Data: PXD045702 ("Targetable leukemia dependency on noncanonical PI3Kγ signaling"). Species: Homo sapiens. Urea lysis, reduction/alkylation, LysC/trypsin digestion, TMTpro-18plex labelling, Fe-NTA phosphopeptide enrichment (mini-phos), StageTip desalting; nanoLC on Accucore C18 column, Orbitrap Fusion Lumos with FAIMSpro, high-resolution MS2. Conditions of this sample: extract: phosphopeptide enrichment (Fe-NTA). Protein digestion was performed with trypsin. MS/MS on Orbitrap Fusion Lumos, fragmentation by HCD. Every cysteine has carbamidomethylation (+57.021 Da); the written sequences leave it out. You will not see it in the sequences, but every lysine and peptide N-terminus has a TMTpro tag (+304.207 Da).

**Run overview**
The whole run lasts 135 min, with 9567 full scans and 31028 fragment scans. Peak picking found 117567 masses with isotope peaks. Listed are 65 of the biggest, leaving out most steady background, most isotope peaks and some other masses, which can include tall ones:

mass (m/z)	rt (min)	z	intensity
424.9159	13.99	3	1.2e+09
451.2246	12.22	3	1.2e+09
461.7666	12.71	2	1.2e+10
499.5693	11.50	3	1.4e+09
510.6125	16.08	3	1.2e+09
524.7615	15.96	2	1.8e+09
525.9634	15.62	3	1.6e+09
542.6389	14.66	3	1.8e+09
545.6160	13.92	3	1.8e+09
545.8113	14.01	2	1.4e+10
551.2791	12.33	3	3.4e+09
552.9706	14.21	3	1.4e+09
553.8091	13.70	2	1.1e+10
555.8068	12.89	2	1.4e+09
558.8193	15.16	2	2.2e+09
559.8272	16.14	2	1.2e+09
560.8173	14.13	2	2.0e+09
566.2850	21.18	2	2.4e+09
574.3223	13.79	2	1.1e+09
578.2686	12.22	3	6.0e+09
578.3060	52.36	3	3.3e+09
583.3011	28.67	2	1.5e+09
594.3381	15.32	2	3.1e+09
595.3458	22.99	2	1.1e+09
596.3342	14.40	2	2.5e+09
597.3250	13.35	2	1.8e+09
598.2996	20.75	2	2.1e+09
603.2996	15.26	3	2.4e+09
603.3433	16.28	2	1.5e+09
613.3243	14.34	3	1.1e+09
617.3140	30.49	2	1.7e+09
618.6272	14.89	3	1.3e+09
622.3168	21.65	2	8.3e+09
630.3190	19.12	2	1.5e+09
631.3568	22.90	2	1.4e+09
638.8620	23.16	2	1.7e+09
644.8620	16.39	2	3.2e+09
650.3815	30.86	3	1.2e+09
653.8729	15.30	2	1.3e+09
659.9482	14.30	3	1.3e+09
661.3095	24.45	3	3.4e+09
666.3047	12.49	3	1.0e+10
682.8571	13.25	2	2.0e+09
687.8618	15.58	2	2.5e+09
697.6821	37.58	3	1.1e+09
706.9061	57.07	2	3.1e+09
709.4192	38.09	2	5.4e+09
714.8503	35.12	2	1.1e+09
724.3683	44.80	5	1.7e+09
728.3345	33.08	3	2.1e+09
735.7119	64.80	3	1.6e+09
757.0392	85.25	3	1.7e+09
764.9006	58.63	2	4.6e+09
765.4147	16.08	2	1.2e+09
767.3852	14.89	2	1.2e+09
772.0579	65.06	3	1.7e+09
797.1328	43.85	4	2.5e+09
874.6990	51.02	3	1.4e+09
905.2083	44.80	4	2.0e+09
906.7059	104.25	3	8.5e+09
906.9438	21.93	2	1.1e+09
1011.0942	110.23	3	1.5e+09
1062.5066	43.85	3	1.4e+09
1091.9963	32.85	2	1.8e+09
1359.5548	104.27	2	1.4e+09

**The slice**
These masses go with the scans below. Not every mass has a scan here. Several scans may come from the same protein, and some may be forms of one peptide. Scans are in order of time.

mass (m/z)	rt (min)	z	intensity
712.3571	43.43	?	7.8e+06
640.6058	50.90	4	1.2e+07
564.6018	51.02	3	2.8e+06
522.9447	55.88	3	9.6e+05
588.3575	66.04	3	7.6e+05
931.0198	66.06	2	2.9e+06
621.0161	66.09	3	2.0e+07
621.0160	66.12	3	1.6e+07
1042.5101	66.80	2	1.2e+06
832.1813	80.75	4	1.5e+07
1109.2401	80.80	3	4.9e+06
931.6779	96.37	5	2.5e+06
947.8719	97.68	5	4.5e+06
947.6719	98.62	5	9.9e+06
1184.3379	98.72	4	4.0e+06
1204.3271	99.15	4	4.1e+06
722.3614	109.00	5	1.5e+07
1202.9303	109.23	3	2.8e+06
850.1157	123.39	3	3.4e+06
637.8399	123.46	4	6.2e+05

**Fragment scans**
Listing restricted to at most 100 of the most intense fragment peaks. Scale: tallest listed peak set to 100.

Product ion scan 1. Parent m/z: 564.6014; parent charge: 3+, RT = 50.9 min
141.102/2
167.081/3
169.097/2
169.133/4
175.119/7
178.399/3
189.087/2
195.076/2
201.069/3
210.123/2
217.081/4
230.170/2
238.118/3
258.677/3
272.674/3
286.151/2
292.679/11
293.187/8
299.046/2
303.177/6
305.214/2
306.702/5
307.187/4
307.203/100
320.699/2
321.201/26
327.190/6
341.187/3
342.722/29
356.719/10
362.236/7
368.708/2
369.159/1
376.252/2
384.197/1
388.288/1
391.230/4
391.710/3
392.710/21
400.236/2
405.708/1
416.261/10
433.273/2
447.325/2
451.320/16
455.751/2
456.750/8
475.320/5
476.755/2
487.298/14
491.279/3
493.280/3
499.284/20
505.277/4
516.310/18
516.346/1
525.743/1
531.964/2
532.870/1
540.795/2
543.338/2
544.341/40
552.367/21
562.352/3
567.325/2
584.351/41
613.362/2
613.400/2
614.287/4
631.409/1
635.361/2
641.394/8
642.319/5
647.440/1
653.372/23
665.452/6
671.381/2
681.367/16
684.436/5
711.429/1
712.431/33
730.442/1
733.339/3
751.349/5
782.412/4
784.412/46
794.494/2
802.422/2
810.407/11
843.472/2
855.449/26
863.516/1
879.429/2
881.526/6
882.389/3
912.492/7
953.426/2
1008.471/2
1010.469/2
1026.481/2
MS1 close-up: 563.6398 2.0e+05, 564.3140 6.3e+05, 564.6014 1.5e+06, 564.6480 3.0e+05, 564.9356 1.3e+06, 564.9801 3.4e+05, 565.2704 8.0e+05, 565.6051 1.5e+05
What it could be:
1) GLS[+79.9663]PAMS[+79.9663]PALQR	99%
Matched peaks:
ion	m/z
int. PA-CO	141.102
int. PA	169.097
y1	175.119
y2-NH3	286.151
y5²⁺	292.679
int. MS[+79.9663]	299.046
y2	303.177
cleaved tag	305.214
y6-H3PO4²⁺	327.190
b1	362.236
y7-H3PO4²⁺	392.710
y3	416.261
a2	447.325
b2	475.320
y9-H3PO4²⁺	476.755
y4	487.298
y9²⁺	525.743
b3-H3PO4	544.341
y5-NH3	567.325
y5	584.351
b4-H3PO4	641.394
b3	642.319
y6-H3PO4	653.372
b5-H3PO4	712.431
y6-H2O	733.339
y6	751.349
a5	782.412
y7-H3PO4	784.412
b5	810.407
b6-H3PO4	843.472
y8-H3PO4	855.449
y7	882.389
y8	953.426
b7-H3PO4	1010.469

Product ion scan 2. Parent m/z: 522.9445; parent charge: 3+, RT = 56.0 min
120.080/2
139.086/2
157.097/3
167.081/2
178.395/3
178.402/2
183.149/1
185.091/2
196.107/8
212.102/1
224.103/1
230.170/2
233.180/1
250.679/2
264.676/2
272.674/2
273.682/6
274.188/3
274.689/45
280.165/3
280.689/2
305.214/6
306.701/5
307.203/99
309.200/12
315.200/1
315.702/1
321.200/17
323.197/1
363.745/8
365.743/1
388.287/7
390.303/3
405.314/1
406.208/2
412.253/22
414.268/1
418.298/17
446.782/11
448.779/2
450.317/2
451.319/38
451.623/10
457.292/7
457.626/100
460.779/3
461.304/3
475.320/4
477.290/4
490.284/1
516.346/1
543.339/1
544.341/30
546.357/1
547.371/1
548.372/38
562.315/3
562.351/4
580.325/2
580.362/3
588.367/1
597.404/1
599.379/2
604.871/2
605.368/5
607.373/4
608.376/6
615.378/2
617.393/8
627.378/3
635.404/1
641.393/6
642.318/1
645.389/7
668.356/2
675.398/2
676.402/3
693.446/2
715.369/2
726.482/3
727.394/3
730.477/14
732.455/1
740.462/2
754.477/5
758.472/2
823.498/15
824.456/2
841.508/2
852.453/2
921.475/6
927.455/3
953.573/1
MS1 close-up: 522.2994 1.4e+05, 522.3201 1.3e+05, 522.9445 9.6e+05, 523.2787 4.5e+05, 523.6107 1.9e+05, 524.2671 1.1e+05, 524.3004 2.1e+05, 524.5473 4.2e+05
What it could be:
1) IGS[+79.9663]PLS[+79.9663]PK	99%
Matched peaks:
ion	m/z
y2²⁺	274.689
cleaved tag	305.214
y3-H3PO4²⁺	309.200
y4-H3PO4²⁺	365.743
a1	390.303
y5-H3PO4²⁺	414.268
b1	418.298
y1	451.319
b2	475.320
p-H3PO4³⁺	490.284
b3-H3PO4	544.341
y2	548.372
y3-H3PO4	617.393
b4-H3PO4	641.393
b3	642.318
y3	715.369
y4-H3PO4	730.477
b5-H3PO4	754.477
a5	824.456
b5	852.453
b6-H3PO4	921.475

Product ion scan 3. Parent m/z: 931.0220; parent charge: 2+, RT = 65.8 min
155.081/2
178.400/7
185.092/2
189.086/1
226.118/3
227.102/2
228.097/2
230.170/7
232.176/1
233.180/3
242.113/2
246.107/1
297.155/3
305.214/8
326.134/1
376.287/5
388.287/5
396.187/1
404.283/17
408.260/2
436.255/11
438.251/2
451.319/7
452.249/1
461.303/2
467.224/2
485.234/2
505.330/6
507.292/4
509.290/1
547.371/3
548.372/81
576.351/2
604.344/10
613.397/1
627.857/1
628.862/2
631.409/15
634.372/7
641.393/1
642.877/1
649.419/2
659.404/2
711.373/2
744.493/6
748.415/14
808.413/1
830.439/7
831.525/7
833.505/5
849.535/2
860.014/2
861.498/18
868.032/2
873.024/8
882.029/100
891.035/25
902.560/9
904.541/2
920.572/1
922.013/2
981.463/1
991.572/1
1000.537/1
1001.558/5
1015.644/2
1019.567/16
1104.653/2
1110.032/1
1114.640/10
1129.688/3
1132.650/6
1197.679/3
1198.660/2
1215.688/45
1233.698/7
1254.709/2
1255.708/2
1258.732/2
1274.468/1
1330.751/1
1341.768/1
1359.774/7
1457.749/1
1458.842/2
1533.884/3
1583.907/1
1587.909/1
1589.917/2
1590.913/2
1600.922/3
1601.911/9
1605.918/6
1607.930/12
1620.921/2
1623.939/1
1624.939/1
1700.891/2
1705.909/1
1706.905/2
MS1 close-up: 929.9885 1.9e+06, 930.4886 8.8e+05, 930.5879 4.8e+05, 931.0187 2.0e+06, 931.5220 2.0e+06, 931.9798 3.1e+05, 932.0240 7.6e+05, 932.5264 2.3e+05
What it could be:
1) VTENLASLT[+79.9663]PK	99%
Matched peaks:
ion	m/z
cleaved tag	305.214
a1	376.287
b1	404.283
y1	451.319
b2	505.330
y2	548.372
y3-H3PO4	631.409
b3	634.372
y3-H2O	711.373
y4-H3PO4	744.493
b4	748.415
y5-H3PO4	831.525
a5	833.505
b5	861.498
p-H3PO4²⁺	882.029
y6-H3PO4	902.560
p-H2O²⁺	922.013
a7	991.572
y6	1000.537
b7-H2O	1001.558
y7-H3PO4	1015.644
b7	1019.567
a8	1104.653
b8-H2O	1114.640
y8-H3PO4	1129.688
b8	1132.650
b9-H3PO4	1215.688
y9-H3PO4	1258.732
y10-H3PO4	1359.774
y10	1457.749

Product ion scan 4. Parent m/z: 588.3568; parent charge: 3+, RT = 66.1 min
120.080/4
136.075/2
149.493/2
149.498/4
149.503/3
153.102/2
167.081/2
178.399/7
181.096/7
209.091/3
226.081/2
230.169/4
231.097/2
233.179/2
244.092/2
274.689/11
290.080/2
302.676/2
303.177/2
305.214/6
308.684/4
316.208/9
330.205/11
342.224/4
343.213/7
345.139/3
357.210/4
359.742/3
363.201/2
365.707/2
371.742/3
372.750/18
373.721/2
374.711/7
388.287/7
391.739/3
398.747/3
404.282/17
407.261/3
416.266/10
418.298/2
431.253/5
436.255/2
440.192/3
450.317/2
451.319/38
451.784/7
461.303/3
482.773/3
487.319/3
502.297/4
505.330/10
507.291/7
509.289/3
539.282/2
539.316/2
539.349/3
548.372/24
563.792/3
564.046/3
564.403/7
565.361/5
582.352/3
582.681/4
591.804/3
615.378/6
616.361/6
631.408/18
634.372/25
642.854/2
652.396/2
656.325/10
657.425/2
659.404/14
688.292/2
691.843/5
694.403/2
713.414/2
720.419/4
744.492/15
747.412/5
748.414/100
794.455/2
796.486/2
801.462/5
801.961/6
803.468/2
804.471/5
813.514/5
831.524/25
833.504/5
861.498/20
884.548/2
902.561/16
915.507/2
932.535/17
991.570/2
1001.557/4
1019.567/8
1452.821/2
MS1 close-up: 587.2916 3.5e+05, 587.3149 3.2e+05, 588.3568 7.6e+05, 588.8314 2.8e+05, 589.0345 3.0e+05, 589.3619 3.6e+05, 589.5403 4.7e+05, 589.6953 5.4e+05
Against scan 3, the neutral mass is about 97.98 Da lighter. Shared peaks include that scan's b1, b2, b3, b4, b5, b7, y1 and y2. Shifted by that mass: that scan's y6 to 902.561.
What it could be:
1) VTENLASLT[-18.0106]PK	90%
Matched peaks:
ion	m/z
int. T[-18.0106]P-CO	153.102
int. T[-18.0106]P	181.096
int. EN-H2O	226.081
int. TE	231.097
int. EN	244.092
y2²⁺	274.689
cleaved tag	305.214
y3²⁺	316.208
int. TEN	345.139
y4²⁺	372.750
b1	404.282
y5-H2O²⁺	407.261
y5²⁺	416.266
y1	451.319
y6²⁺	451.784
b2-H2O	487.319
b2	505.330
y2	548.372
p-H2O³⁺	582.352
p-NH3³⁺	582.681
b3-H2O	616.361
y3	631.408
b3	634.372
a4	720.419
y4	744.492
b4	748.414
y5-H2O	813.514
y5	831.524
a5	833.504
b5	861.498
y6-H2O	884.548
y6	902.561
b6-NH3	915.507
b6	932.535
a7	991.570
b7-H2O	1001.557
b7	1019.567

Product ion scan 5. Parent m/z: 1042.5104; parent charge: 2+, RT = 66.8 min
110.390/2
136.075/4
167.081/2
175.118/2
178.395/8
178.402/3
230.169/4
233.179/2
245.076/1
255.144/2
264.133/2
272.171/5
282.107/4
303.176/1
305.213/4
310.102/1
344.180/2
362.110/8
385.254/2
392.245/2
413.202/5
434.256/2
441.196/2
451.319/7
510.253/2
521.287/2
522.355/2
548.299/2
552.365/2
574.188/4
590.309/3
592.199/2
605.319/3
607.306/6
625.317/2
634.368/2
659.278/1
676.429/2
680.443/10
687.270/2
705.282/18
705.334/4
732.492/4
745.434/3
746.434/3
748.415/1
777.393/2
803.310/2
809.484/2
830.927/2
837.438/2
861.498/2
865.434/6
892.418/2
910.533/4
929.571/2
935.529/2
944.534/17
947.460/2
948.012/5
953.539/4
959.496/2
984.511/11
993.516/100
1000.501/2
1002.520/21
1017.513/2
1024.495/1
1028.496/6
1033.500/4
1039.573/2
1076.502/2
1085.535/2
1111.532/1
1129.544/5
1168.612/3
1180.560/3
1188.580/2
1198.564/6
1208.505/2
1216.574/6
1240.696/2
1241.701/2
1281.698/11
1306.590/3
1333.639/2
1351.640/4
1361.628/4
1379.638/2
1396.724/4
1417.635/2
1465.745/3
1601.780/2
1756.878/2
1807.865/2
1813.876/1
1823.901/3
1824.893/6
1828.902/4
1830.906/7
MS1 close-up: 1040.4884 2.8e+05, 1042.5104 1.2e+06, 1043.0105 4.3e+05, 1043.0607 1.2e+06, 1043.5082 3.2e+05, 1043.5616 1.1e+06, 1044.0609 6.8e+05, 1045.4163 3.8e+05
What it could be:
1) SES[+79.9663]DLEETEPVVIPR	99%
Matched peaks:
ion	m/z
y1	175.118
y2-NH3	255.144
y2	272.171
cleaved tag	305.213
y3	385.254
b1	392.245
b2	521.287
b3-H3PO4	590.309
y6	680.443
b4-H3PO4	705.334
b4	803.310
y7	809.484
y8	910.533
b6-H3PO4	947.460
p-H3PO4²⁺	993.516
p-H2O²⁺	1033.500
y9	1039.573
b7-H3PO4	1076.502
y10	1168.612
y11	1281.698
b9-H3PO4	1306.590
y12	1396.724
y13-H3PO4	1465.745
b12-H3PO4	1601.780

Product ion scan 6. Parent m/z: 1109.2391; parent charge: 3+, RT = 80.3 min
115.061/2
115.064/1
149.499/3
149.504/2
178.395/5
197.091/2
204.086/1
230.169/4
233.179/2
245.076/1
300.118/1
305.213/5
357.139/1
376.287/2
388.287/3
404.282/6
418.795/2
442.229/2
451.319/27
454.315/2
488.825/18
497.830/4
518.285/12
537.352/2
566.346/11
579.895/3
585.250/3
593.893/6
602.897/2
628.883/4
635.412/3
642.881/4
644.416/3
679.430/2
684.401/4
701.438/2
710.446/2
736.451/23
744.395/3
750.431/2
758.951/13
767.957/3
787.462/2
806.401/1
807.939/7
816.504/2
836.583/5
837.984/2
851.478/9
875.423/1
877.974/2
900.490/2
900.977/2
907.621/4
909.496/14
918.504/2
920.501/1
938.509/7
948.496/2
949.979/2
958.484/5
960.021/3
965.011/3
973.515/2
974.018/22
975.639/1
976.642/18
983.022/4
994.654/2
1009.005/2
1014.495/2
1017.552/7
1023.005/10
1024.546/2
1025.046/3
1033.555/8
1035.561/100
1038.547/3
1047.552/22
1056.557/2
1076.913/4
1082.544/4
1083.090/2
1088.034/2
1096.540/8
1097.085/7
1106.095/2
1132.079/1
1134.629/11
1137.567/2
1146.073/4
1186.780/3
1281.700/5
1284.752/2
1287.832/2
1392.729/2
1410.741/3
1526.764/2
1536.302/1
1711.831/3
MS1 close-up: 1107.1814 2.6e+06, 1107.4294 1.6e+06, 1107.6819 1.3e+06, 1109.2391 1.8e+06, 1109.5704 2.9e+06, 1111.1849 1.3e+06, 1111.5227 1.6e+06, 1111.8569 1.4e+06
What it could be:
1) VKAS[+79.9663]PITNDGEDEFVPSDGLDK	99%
Matched peaks:
ion	m/z
int. ED	245.076
int. PSD	300.118
cleaved tag	305.213
int. PSDG	357.139
a1	376.287
b1	404.282
b2²⁺	418.795
y1	451.319
b3²⁺	454.315
b4-H3PO4²⁺	488.825
y7²⁺	518.285
b5-H3PO4²⁺	537.352
y2	566.346
int. PSDGLD	585.250
b6-H3PO4²⁺	593.893
b6²⁺	642.881
b7-H3PO4²⁺	644.416
y3	679.430
b7-H2O²⁺	684.401
b8-H3PO4²⁺	701.438
y4	736.451
b8²⁺	750.431
b9-H3PO4²⁺	758.951
b10-H3PO4²⁺	787.462
b9²⁺	807.939
b2	836.583
y5	851.478
b11²⁺	900.977
b3	907.621
b12-H3PO4²⁺	909.496
y6-H2O	920.501
y6	938.509
b12-NH3²⁺	949.979
b12²⁺	958.484
b13-H3PO4²⁺	974.018
b4-H3PO4	976.642
b13-NH3²⁺	1014.495
y7-H2O	1017.552
b13²⁺	1023.005
y7	1035.561
b14-H3PO4²⁺	1047.552
b14-NH3²⁺	1088.034
b14²⁺	1096.540
b15-H3PO4²⁺	1097.085
y8	1134.629
b15-NH3²⁺	1137.567
b15²⁺	1146.073
b6-H3PO4	1186.780
y9	1281.700
b6	1284.752
b7-H3PO4	1287.832
y10-H2O	1392.729
y10	1410.741
y13	1711.831

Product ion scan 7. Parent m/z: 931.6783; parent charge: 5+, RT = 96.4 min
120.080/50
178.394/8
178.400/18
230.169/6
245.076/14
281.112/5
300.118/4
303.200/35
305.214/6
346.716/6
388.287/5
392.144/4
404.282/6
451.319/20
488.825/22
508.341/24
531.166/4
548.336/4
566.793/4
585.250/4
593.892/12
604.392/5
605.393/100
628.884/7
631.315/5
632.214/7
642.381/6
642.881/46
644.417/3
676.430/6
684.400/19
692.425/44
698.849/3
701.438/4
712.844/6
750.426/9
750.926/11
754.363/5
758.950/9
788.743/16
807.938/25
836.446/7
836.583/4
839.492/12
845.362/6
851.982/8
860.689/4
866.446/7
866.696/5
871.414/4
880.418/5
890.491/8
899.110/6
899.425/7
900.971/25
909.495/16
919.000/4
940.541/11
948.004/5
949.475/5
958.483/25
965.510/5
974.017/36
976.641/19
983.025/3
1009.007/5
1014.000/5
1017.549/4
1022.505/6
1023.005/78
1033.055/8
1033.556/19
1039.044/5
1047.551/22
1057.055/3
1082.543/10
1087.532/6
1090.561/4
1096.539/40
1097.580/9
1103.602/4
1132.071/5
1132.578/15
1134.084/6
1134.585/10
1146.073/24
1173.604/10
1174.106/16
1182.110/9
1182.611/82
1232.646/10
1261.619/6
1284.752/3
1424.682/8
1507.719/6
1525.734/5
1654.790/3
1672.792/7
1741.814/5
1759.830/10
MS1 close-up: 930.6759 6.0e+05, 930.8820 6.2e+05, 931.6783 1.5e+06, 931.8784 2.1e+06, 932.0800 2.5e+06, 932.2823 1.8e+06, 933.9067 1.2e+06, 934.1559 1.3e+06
Compared with scan 6, this peptide measures about 1328.66 Da heavier. Shared peaks include that scan's b8²⁺, b9²⁺, b11²⁺, b12²⁺, b13²⁺, b14²⁺, b15²⁺ and y1. Shifted by that mass, divided by the ion's charge: scan 6's y7²⁺ to 1182.611 (y16²⁺ here).
What it could be:
1) VKAS[+79.9663]PITNDGEDEFVPSDGLDKDEYTFSPGK	99%
Matched peaks:
ion	m/z
immonium F	120.080
int. ED	245.076
int. PSD	300.118
y3²⁺	303.200
cleaved tag	305.214
y4²⁺	346.716
int. DEF	392.144
b1	404.282
y1	451.319
b4-H3PO4²⁺	488.825
y2	508.341
int. DK	548.336
int. PSDGLD	585.250
b6-H3PO4²⁺	593.892
y3	605.393
b6²⁺	642.881
b7-H3PO4²⁺	644.417
b7-H2O²⁺	684.400
y4	692.425
b8-H3PO4²⁺	701.438
b8²⁺	750.426
b8²⁺ iso1	750.926
b9-H3PO4²⁺	758.950
y16³⁺	788.743
b9²⁺	807.938
b10²⁺	836.446
b2	836.583
y5	839.492
b11-H3PO4²⁺	851.982
y10²⁺	890.491
b11²⁺	900.971
b12-H3PO4²⁺	909.495
y6	940.541
y11²⁺	948.004
b12-H2O²⁺	949.475
b12²⁺	958.483
b13-H3PO4²⁺	974.017
b4-H3PO4	976.641
b13-H2O²⁺	1014.000
b13²⁺	1023.005
y13²⁺	1033.055
y13²⁺ iso1	1033.556
b14-H3PO4²⁺	1047.551
b14-H2O²⁺	1087.532
y14²⁺	1090.561
b14²⁺	1096.539
y7	1103.602
y15²⁺	1134.084
y15²⁺ iso1	1134.585
b15²⁺	1146.073
y16-H2O²⁺	1173.604
y16-NH3²⁺	1174.106
y16²⁺	1182.611
y8	1232.646
b6	1284.752

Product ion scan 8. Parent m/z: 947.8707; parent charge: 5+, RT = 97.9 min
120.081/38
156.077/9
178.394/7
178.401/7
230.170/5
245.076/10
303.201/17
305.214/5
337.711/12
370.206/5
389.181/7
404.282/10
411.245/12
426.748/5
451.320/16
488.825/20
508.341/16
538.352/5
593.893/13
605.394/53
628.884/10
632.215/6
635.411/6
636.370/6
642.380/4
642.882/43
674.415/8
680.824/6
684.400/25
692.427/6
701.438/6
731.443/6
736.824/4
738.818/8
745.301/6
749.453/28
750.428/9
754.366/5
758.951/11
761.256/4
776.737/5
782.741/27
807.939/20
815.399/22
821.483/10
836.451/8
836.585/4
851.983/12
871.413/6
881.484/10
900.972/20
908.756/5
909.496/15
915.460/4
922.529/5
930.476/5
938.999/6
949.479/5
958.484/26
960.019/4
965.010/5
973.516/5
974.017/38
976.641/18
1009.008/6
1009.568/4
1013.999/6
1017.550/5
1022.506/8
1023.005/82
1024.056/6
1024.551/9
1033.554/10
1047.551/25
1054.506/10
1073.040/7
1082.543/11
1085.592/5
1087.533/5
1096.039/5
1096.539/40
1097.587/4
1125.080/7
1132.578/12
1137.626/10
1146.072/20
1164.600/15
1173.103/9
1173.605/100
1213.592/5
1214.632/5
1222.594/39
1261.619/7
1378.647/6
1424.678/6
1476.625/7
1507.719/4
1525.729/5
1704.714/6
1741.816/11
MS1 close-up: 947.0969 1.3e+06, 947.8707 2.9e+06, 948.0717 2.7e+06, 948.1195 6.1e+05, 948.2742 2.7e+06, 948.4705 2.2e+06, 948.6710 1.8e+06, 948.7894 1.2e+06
What it could be:
1) VKAS[+79.9663]PITNDGEDEFVPSDGLDKDEYTFS[+79.9663]PGK picked at isotope +1	99%
Matched peaks:
ion	m/z
immonium F	120.081
int. ED	245.076
y3²⁺	303.201
cleaved tag	305.214
y4-H3PO4²⁺	337.711
b1	404.282
y5-H3PO4²⁺	411.245
y1	451.320
b4-H3PO4²⁺	488.825
y2	508.341
b6-H3PO4²⁺	593.893
y3	605.394
b6²⁺	642.882
y4-H3PO4	674.415
b7-H2O²⁺	684.400
b8-H3PO4²⁺	701.438
b8²⁺	750.428
b9-H3PO4²⁺	758.951
b9²⁺	807.939
y16³⁺	815.399
y5-H3PO4	821.483
b10²⁺	836.451
b2	836.585
b11-H3PO4²⁺	851.983
y10-H3PO4²⁺	881.484
b11²⁺	900.972
b12-H3PO4²⁺	909.496
y6-H3PO4	922.529
y10²⁺	930.476
y11-H3PO4²⁺	938.999
b12-H2O²⁺	949.479
b12²⁺	958.484
b13-H3PO4²⁺	974.017
b4-H3PO4	976.641
b13-H2O²⁺	1013.999
b13²⁺	1023.005
y13-H3PO4²⁺	1024.056
y13-H3PO4²⁺ iso1	1024.551
b14-H3PO4²⁺	1047.551
y13²⁺	1073.040
y7-H3PO4	1085.592
b14-H2O²⁺	1087.533
b14²⁺	1096.539
y15-H3PO4²⁺	1125.080
b15²⁺	1146.072
y16-H3PO4²⁺	1173.605
y16-H2O²⁺	1213.592
y8-H3PO4	1214.632
y16²⁺	1222.594

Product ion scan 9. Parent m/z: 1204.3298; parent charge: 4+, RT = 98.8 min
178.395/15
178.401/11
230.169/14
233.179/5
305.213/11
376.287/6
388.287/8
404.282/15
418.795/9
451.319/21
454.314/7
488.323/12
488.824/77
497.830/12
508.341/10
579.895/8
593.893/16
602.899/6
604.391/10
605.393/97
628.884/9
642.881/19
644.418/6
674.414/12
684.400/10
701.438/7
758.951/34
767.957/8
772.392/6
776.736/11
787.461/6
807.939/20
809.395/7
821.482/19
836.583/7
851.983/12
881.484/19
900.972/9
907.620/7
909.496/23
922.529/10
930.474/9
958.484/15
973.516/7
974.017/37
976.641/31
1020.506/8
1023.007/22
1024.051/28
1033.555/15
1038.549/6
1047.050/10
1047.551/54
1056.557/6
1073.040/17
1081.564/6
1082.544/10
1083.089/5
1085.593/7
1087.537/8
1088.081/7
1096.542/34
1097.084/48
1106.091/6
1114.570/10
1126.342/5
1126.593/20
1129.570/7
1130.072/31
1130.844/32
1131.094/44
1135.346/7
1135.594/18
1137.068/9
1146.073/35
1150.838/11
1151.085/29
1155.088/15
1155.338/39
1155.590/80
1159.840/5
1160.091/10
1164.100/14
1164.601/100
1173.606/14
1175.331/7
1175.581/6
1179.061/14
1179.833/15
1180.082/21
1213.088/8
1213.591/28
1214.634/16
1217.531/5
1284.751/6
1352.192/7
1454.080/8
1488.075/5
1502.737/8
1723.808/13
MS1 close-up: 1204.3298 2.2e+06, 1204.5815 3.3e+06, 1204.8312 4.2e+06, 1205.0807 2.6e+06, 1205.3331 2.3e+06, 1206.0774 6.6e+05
Relative to scan 7, the neutral mass is about 159.93 Da heavier. The peaks in common include that scan's b11²⁺, b12²⁺, b13²⁺, b14²⁺, b15²⁺, y1, y2 and y3.
What it could be:
1) VKAS[+79.9663]PITNDGEDEFVPS[+79.9663]DGLDKDEYTFS[+79.9663]PGK	99%
Matched peaks:
ion	m/z
cleaved tag	305.213
a1	376.287
b1	404.282
b2²⁺	418.795
y1	451.319
b3²⁺	454.314
b4-H3PO4²⁺	488.824
y2	508.341
b6-H3PO4²⁺	593.893
y3	605.393
b6²⁺	642.881
b7-H3PO4²⁺	644.418
y4-H3PO4	674.414
b7-H2O²⁺	684.400
b8-H3PO4²⁺	701.438
b9-H3PO4²⁺	758.951
y4	772.392
b10-H3PO4²⁺	787.461
b9²⁺	807.939
y5-H3PO4	821.482
b2	836.583
b11-H3PO4²⁺	851.983
y10-H3PO4²⁺	881.484
b11²⁺	900.972
b3	907.620
b12-H3PO4²⁺	909.496
y6-H3PO4	922.529
y10²⁺	930.474
b12²⁺	958.484
b13-H3PO4²⁺	974.017
b4-H3PO4	976.641
y6	1020.506
b13²⁺	1023.007
y13-H3PO4²⁺	1024.051
b14-H3PO4²⁺	1047.551
y13²⁺	1073.040
y14-H3PO4²⁺	1081.564
y7-H3PO4	1085.593
b14-H2O²⁺	1087.537
b14²⁺	1096.542
b15-H3PO4²⁺	1097.084
b15-H2O²⁺	1137.068
b15²⁺	1146.073
p-H3PO4⁴⁺	1179.833
p-H3PO4⁴⁺ iso1	1180.082
y16-H3PO4²⁺	1213.591
y8-H3PO4	1214.634
b6	1284.751

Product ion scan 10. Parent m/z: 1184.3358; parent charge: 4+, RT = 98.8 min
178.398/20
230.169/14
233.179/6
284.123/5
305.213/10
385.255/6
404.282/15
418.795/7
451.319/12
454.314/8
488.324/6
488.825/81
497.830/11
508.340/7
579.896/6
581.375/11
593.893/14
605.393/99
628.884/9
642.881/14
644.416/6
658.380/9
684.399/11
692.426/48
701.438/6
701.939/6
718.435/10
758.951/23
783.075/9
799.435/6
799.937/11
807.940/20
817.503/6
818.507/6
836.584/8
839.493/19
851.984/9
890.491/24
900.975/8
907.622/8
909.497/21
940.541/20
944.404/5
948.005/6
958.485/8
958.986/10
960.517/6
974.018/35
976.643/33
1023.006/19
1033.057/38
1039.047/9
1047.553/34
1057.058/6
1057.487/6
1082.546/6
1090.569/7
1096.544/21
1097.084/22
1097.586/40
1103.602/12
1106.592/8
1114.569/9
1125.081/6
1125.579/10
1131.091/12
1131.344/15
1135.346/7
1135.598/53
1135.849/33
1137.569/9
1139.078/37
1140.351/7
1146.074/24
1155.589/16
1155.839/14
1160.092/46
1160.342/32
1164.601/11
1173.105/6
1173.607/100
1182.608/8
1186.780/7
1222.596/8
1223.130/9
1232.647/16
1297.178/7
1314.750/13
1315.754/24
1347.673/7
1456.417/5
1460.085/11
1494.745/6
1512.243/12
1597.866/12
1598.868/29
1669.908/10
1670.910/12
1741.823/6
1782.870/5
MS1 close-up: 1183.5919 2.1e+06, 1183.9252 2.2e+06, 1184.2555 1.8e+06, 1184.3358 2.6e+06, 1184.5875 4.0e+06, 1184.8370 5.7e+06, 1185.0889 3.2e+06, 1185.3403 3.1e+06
Against scan 7, this peptide measures about 79.96 Da heavier. Recurring here: that scan's y5, y6, y7, y8, y10²⁺, y11²⁺, y13²⁺ and y14²⁺. Shifted by that mass, divided by the ion's charge: that scan's y16²⁺ to 1222.596.
What it could be:
1) VKAS[+79.9663]PITNDGEDEFVPS[+79.9663]DGLDKDEYTFSPGK	99%
Matched peaks:
ion	m/z
cleaved tag	305.213
b1	404.282
b2²⁺	418.795
y1	451.319
b3²⁺	454.314
b4-H3PO4²⁺	488.825
y2	508.340
b6-H3PO4²⁺	593.893
y3	605.393
b6²⁺	642.881
b7-H3PO4²⁺	644.416
b7-H2O²⁺	684.399
y4	692.426
b8-H3PO4²⁺	701.438
b8-H3PO4²⁺ iso1	701.939
b9-H3PO4²⁺	758.951
b9²⁺	807.940
b2	836.584
y5	839.493
b11-H3PO4²⁺	851.984
y10²⁺	890.491
b11²⁺	900.975
b3	907.622
b12-H3PO4²⁺	909.497
y6	940.541
y11²⁺	948.005
b12²⁺	958.485
b12²⁺ iso1	958.986
b13-H3PO4²⁺	974.018
b4-H3PO4	976.643
b13²⁺	1023.006
y13²⁺	1033.057
b14-H3PO4²⁺	1047.553
y14²⁺	1090.569
b14²⁺	1096.544
b15-H3PO4²⁺	1097.084
b15-H3PO4²⁺ iso1	1097.586
y7	1103.602
y15-H3PO4²⁺	1125.081
y15-H3PO4²⁺ iso1	1125.579
b15-NH3²⁺	1137.569
b15²⁺	1146.074
y16-H3PO4²⁺	1173.607
b6-H3PO4	1186.780
y16²⁺	1222.596
y8	1232.647
y9	1347.673

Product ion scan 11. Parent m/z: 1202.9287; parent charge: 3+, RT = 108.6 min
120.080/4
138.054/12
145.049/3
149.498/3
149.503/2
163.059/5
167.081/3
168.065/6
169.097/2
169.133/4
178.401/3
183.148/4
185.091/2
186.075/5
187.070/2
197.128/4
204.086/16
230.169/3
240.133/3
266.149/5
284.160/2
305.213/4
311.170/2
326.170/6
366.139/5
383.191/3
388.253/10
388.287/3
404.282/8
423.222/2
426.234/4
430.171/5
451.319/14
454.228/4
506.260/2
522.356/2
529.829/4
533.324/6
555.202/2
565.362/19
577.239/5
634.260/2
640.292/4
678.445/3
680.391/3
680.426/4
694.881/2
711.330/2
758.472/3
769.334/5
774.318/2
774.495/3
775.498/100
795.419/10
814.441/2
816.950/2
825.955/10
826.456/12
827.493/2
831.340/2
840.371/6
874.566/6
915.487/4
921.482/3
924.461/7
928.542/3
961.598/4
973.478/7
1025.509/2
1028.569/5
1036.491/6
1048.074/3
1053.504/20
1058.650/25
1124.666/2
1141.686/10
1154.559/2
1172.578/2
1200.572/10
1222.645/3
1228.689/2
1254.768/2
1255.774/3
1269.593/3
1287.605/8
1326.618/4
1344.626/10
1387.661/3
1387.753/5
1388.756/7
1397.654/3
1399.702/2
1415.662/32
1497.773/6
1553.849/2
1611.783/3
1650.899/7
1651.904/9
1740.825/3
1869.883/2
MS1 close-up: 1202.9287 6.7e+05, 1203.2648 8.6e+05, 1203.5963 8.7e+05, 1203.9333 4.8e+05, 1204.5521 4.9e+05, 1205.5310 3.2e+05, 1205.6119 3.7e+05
What it could be:
1) VEFDEEFSGAPVEGAGEEALT[+79.9663]PSVPINK	99%
Matched peaks:
ion	m/z
immonium F	120.080
int. PS-H2O	167.081
int. AP	169.097
int. PV-CO	169.133
int. PS	185.091
int. EG	187.070
int. PV	197.128
int. PSV-H2O	266.149
int. PSV	284.160
cleaved tag	305.213
int. PVE	326.170
int. ALT[+79.9663]	366.139
int. PVEG	383.191
y4²⁺	388.253
b1	404.282
y1	451.319
int. PVEGA	454.228
y7²⁺	529.829
b2	533.324
y2	565.362
y3	678.445
b3	680.391
y4-NH3	758.472
y4	775.498
b4	795.419
y5	874.566
b5	924.461
y6	961.598
a6	1025.509
b6	1053.504
y7	1058.650
y8-H3PO4	1141.686
a7	1172.578
b7	1200.572
y8-NH3	1222.645
y9-H3PO4	1254.768
y9-H3PO4 iso1	1255.774
b8-H2O	1269.593
b8	1287.605
b9-H2O	1326.618
b9	1344.626
a10	1387.661
b10-H2O	1397.654
b10	1415.662
b12	1611.783
b13	1740.825

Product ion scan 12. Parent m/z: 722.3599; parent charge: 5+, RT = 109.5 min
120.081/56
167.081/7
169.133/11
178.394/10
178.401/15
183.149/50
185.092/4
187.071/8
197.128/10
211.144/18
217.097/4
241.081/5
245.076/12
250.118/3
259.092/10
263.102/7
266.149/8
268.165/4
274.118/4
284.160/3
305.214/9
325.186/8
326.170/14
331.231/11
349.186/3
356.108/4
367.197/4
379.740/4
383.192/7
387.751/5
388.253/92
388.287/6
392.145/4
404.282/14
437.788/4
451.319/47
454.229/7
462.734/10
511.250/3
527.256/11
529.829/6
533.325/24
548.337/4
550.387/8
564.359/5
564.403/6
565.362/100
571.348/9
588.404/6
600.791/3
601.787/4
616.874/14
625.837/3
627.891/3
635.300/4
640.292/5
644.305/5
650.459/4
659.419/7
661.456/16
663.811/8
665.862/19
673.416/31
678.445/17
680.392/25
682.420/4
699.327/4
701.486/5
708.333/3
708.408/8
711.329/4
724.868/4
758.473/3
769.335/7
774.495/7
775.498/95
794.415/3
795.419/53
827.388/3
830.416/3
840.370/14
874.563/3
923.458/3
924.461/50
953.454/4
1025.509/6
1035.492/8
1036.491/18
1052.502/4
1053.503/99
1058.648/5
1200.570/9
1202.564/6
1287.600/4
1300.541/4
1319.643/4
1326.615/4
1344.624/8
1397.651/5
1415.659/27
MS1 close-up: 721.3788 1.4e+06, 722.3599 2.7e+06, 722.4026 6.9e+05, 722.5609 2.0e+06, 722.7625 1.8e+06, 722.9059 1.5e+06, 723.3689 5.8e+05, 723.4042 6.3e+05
What it could be:
1) VEFDEEFSGAPVEGAGEEALT[+79.9663]PSVPINK picked at isotope +1	99%
Matched peaks:
ion	m/z
immonium F	120.081
int. PS-H2O	167.081
int. PV-CO	169.133
int. PI-CO	183.149
int. PS	185.092
int. EG	187.071
int. PV	197.128
int. PI	211.144
int. EE-H2O	241.081
int. DE	245.076
int. EE	259.092
int. FD	263.102
int. PSV-H2O	266.149
int. APV	268.165
int. PSV	284.160
cleaved tag	305.214
int. PIN	325.186
int. PVE	326.170
y4-NH3²⁺	379.740
int. PVEG	383.192
y4²⁺	388.253
int. EFD	392.145
b1	404.282
y5²⁺	437.788
y1	451.319
int. PVEGA	454.229
int. PVEGAG	511.250
y7²⁺	529.829
b2	533.325
y2-NH3	548.337
y2	565.362
y8-H3PO4²⁺	571.348
y9-H3PO4²⁺	627.891
y3	678.445
b3	680.392
y4-NH3	758.473
y4	775.498
b4	795.419
y5	874.563
b5	924.461
a6	1025.509
b6-H2O	1035.492
b6-H2O iso1	1036.491
b6	1053.503
y7	1058.648
b7	1200.570
b8	1287.600
b9-H2O	1326.615
b9	1344.624
b10-H2O	1397.651
b10	1415.659

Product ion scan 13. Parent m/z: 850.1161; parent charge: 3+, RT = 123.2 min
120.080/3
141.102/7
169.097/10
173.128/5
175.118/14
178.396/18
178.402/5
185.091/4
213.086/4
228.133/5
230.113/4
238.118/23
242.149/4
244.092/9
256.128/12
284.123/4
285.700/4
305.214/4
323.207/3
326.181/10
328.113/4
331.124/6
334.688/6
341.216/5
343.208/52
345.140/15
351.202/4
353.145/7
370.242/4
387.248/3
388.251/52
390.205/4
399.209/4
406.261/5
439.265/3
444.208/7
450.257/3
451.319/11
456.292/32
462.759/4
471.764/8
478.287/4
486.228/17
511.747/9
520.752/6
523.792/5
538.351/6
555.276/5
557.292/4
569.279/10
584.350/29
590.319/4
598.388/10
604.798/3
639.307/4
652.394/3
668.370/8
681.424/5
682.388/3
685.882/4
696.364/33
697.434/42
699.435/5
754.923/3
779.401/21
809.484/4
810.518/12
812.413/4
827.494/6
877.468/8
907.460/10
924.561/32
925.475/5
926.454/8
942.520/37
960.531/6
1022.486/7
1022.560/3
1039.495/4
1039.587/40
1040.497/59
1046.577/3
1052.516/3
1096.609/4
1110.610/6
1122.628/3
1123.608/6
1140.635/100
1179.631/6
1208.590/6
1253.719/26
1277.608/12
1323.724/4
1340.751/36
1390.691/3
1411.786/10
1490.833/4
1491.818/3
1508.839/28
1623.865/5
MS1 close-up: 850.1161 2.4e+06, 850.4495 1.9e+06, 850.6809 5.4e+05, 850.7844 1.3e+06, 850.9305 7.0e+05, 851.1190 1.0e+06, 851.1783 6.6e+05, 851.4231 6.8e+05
What it could be:
1) T[+79.9663]PLTQDPASITDNLLQLPAR	99%
Matched peaks:
ion	m/z
int. PA-CO	141.102
int. PA	169.097
y1	175.118
int. DP-CO	185.091
int. DP	213.086
int. NL	228.133
int. TQ	230.113
int. PAS-H2O	238.118
int. LQ	242.149
int. QD	244.092
int. PAS	256.128
int. DPA	284.123
cleaved tag	305.214
y3-NH3	326.181
int. TDN	331.124
int. NLL	341.216
y3	343.208
int. TQD	345.140
y4-NH3	439.265
int. ITDN	444.208
y4	456.292
b1	486.228
int. PLTQD	555.276
y5	584.350
b3-H3PO4	598.388
a3	668.370
b3	696.364
y6	697.434
b4-H3PO4	699.435
y14²⁺	754.923
b4-H2O	779.401
y7	810.518
b5-H3PO4	827.494
b5-H2O	907.460
y8	924.561
b5	925.475
b6-H3PO4	942.520
b6-H2O	1022.486
y9-NH3	1022.560
y9	1039.587
b6	1040.497
b8-H3PO4	1110.610
y10-H2O	1122.628
y10-NH3	1123.608
y10	1140.635
b8	1208.590
y11	1253.719
b9-H2O	1277.608
y12-NH3	1323.724
y12	1340.751
b10-H2O	1390.691
y13	1411.786
y14-H2O	1490.833
y14-NH3	1491.818
y14	1508.839
y15	1623.865

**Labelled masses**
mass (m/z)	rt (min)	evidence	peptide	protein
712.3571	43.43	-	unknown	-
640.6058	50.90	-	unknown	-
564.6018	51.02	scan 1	GLS[+79.9663]PAMS[+79.9663]PALQR	ESS2
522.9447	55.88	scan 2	IGS[+79.9663]PLS[+79.9663]PK	LARP1B
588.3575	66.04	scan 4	VTENLASLT[-18.0106]PK	ESS2
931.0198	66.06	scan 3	VTENLASLT[+79.9663]PK	ESS2
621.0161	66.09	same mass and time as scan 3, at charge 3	VTENLASLT[+79.9663]PK	ESS2
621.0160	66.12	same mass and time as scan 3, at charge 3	VTENLASLT[+79.9663]PK	ESS2
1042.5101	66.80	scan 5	SES[+79.9663]DLEETEPVVIPR	TOP2B
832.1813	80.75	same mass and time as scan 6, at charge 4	VKAS[+79.9663]PITNDGEDEFVPSDGLDK	TOP2B
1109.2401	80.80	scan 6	VKAS[+79.9663]PITNDGEDEFVPSDGLDK	TOP2B
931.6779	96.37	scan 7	VKAS[+79.9663]PITNDGEDEFVPSDGLDKDEYTFSPGK	TOP2B
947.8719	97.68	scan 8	VKAS[+79.9663]PITNDGEDEFVPSDGLDKDEYTFS[+79.9663]PGK picked at isotope +1	TOP2B
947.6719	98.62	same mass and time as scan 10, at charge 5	VKAS[+79.9663]PITNDGEDEFVPS[+79.9663]DGLDKDEYTFSPGK	TOP2B
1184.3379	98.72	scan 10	VKAS[+79.9663]PITNDGEDEFVPS[+79.9663]DGLDKDEYTFSPGK	TOP2B
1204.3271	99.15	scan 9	VKAS[+79.9663]PITNDGEDEFVPS[+79.9663]DGLDKDEYTFS[+79.9663]PGK	TOP2B
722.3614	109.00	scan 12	VEFDEEFSGAPVEGAGEEALT[+79.9663]PSVPINK picked at isotope +1	TOP2B
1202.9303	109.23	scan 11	VEFDEEFSGAPVEGAGEEALT[+79.9663]PSVPINK	TOP2B
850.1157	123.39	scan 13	T[+79.9663]PLTQDPASITDNLLQLPAR	ESS2
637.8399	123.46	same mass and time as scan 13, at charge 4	T[+79.9663]PLTQDPASITDNLLQLPAR	ESS2

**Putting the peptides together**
- Scans 1, 3, 4 and 13: 3 peptides of Splicing factor ESS-2 homolog (ESS2, Q96DF8). These scans cover residues 378-400 and 450-469 of its 476 residues.
- Scans 5, 6, 7, 8, 9, 10, 11 and 12: 4 peptides of DNA topoisomerase 2-beta (TOP2B, Q02880). These scans cover residues 1272-1299, 1342-1356 and 1397-1427 of its 1626 residues.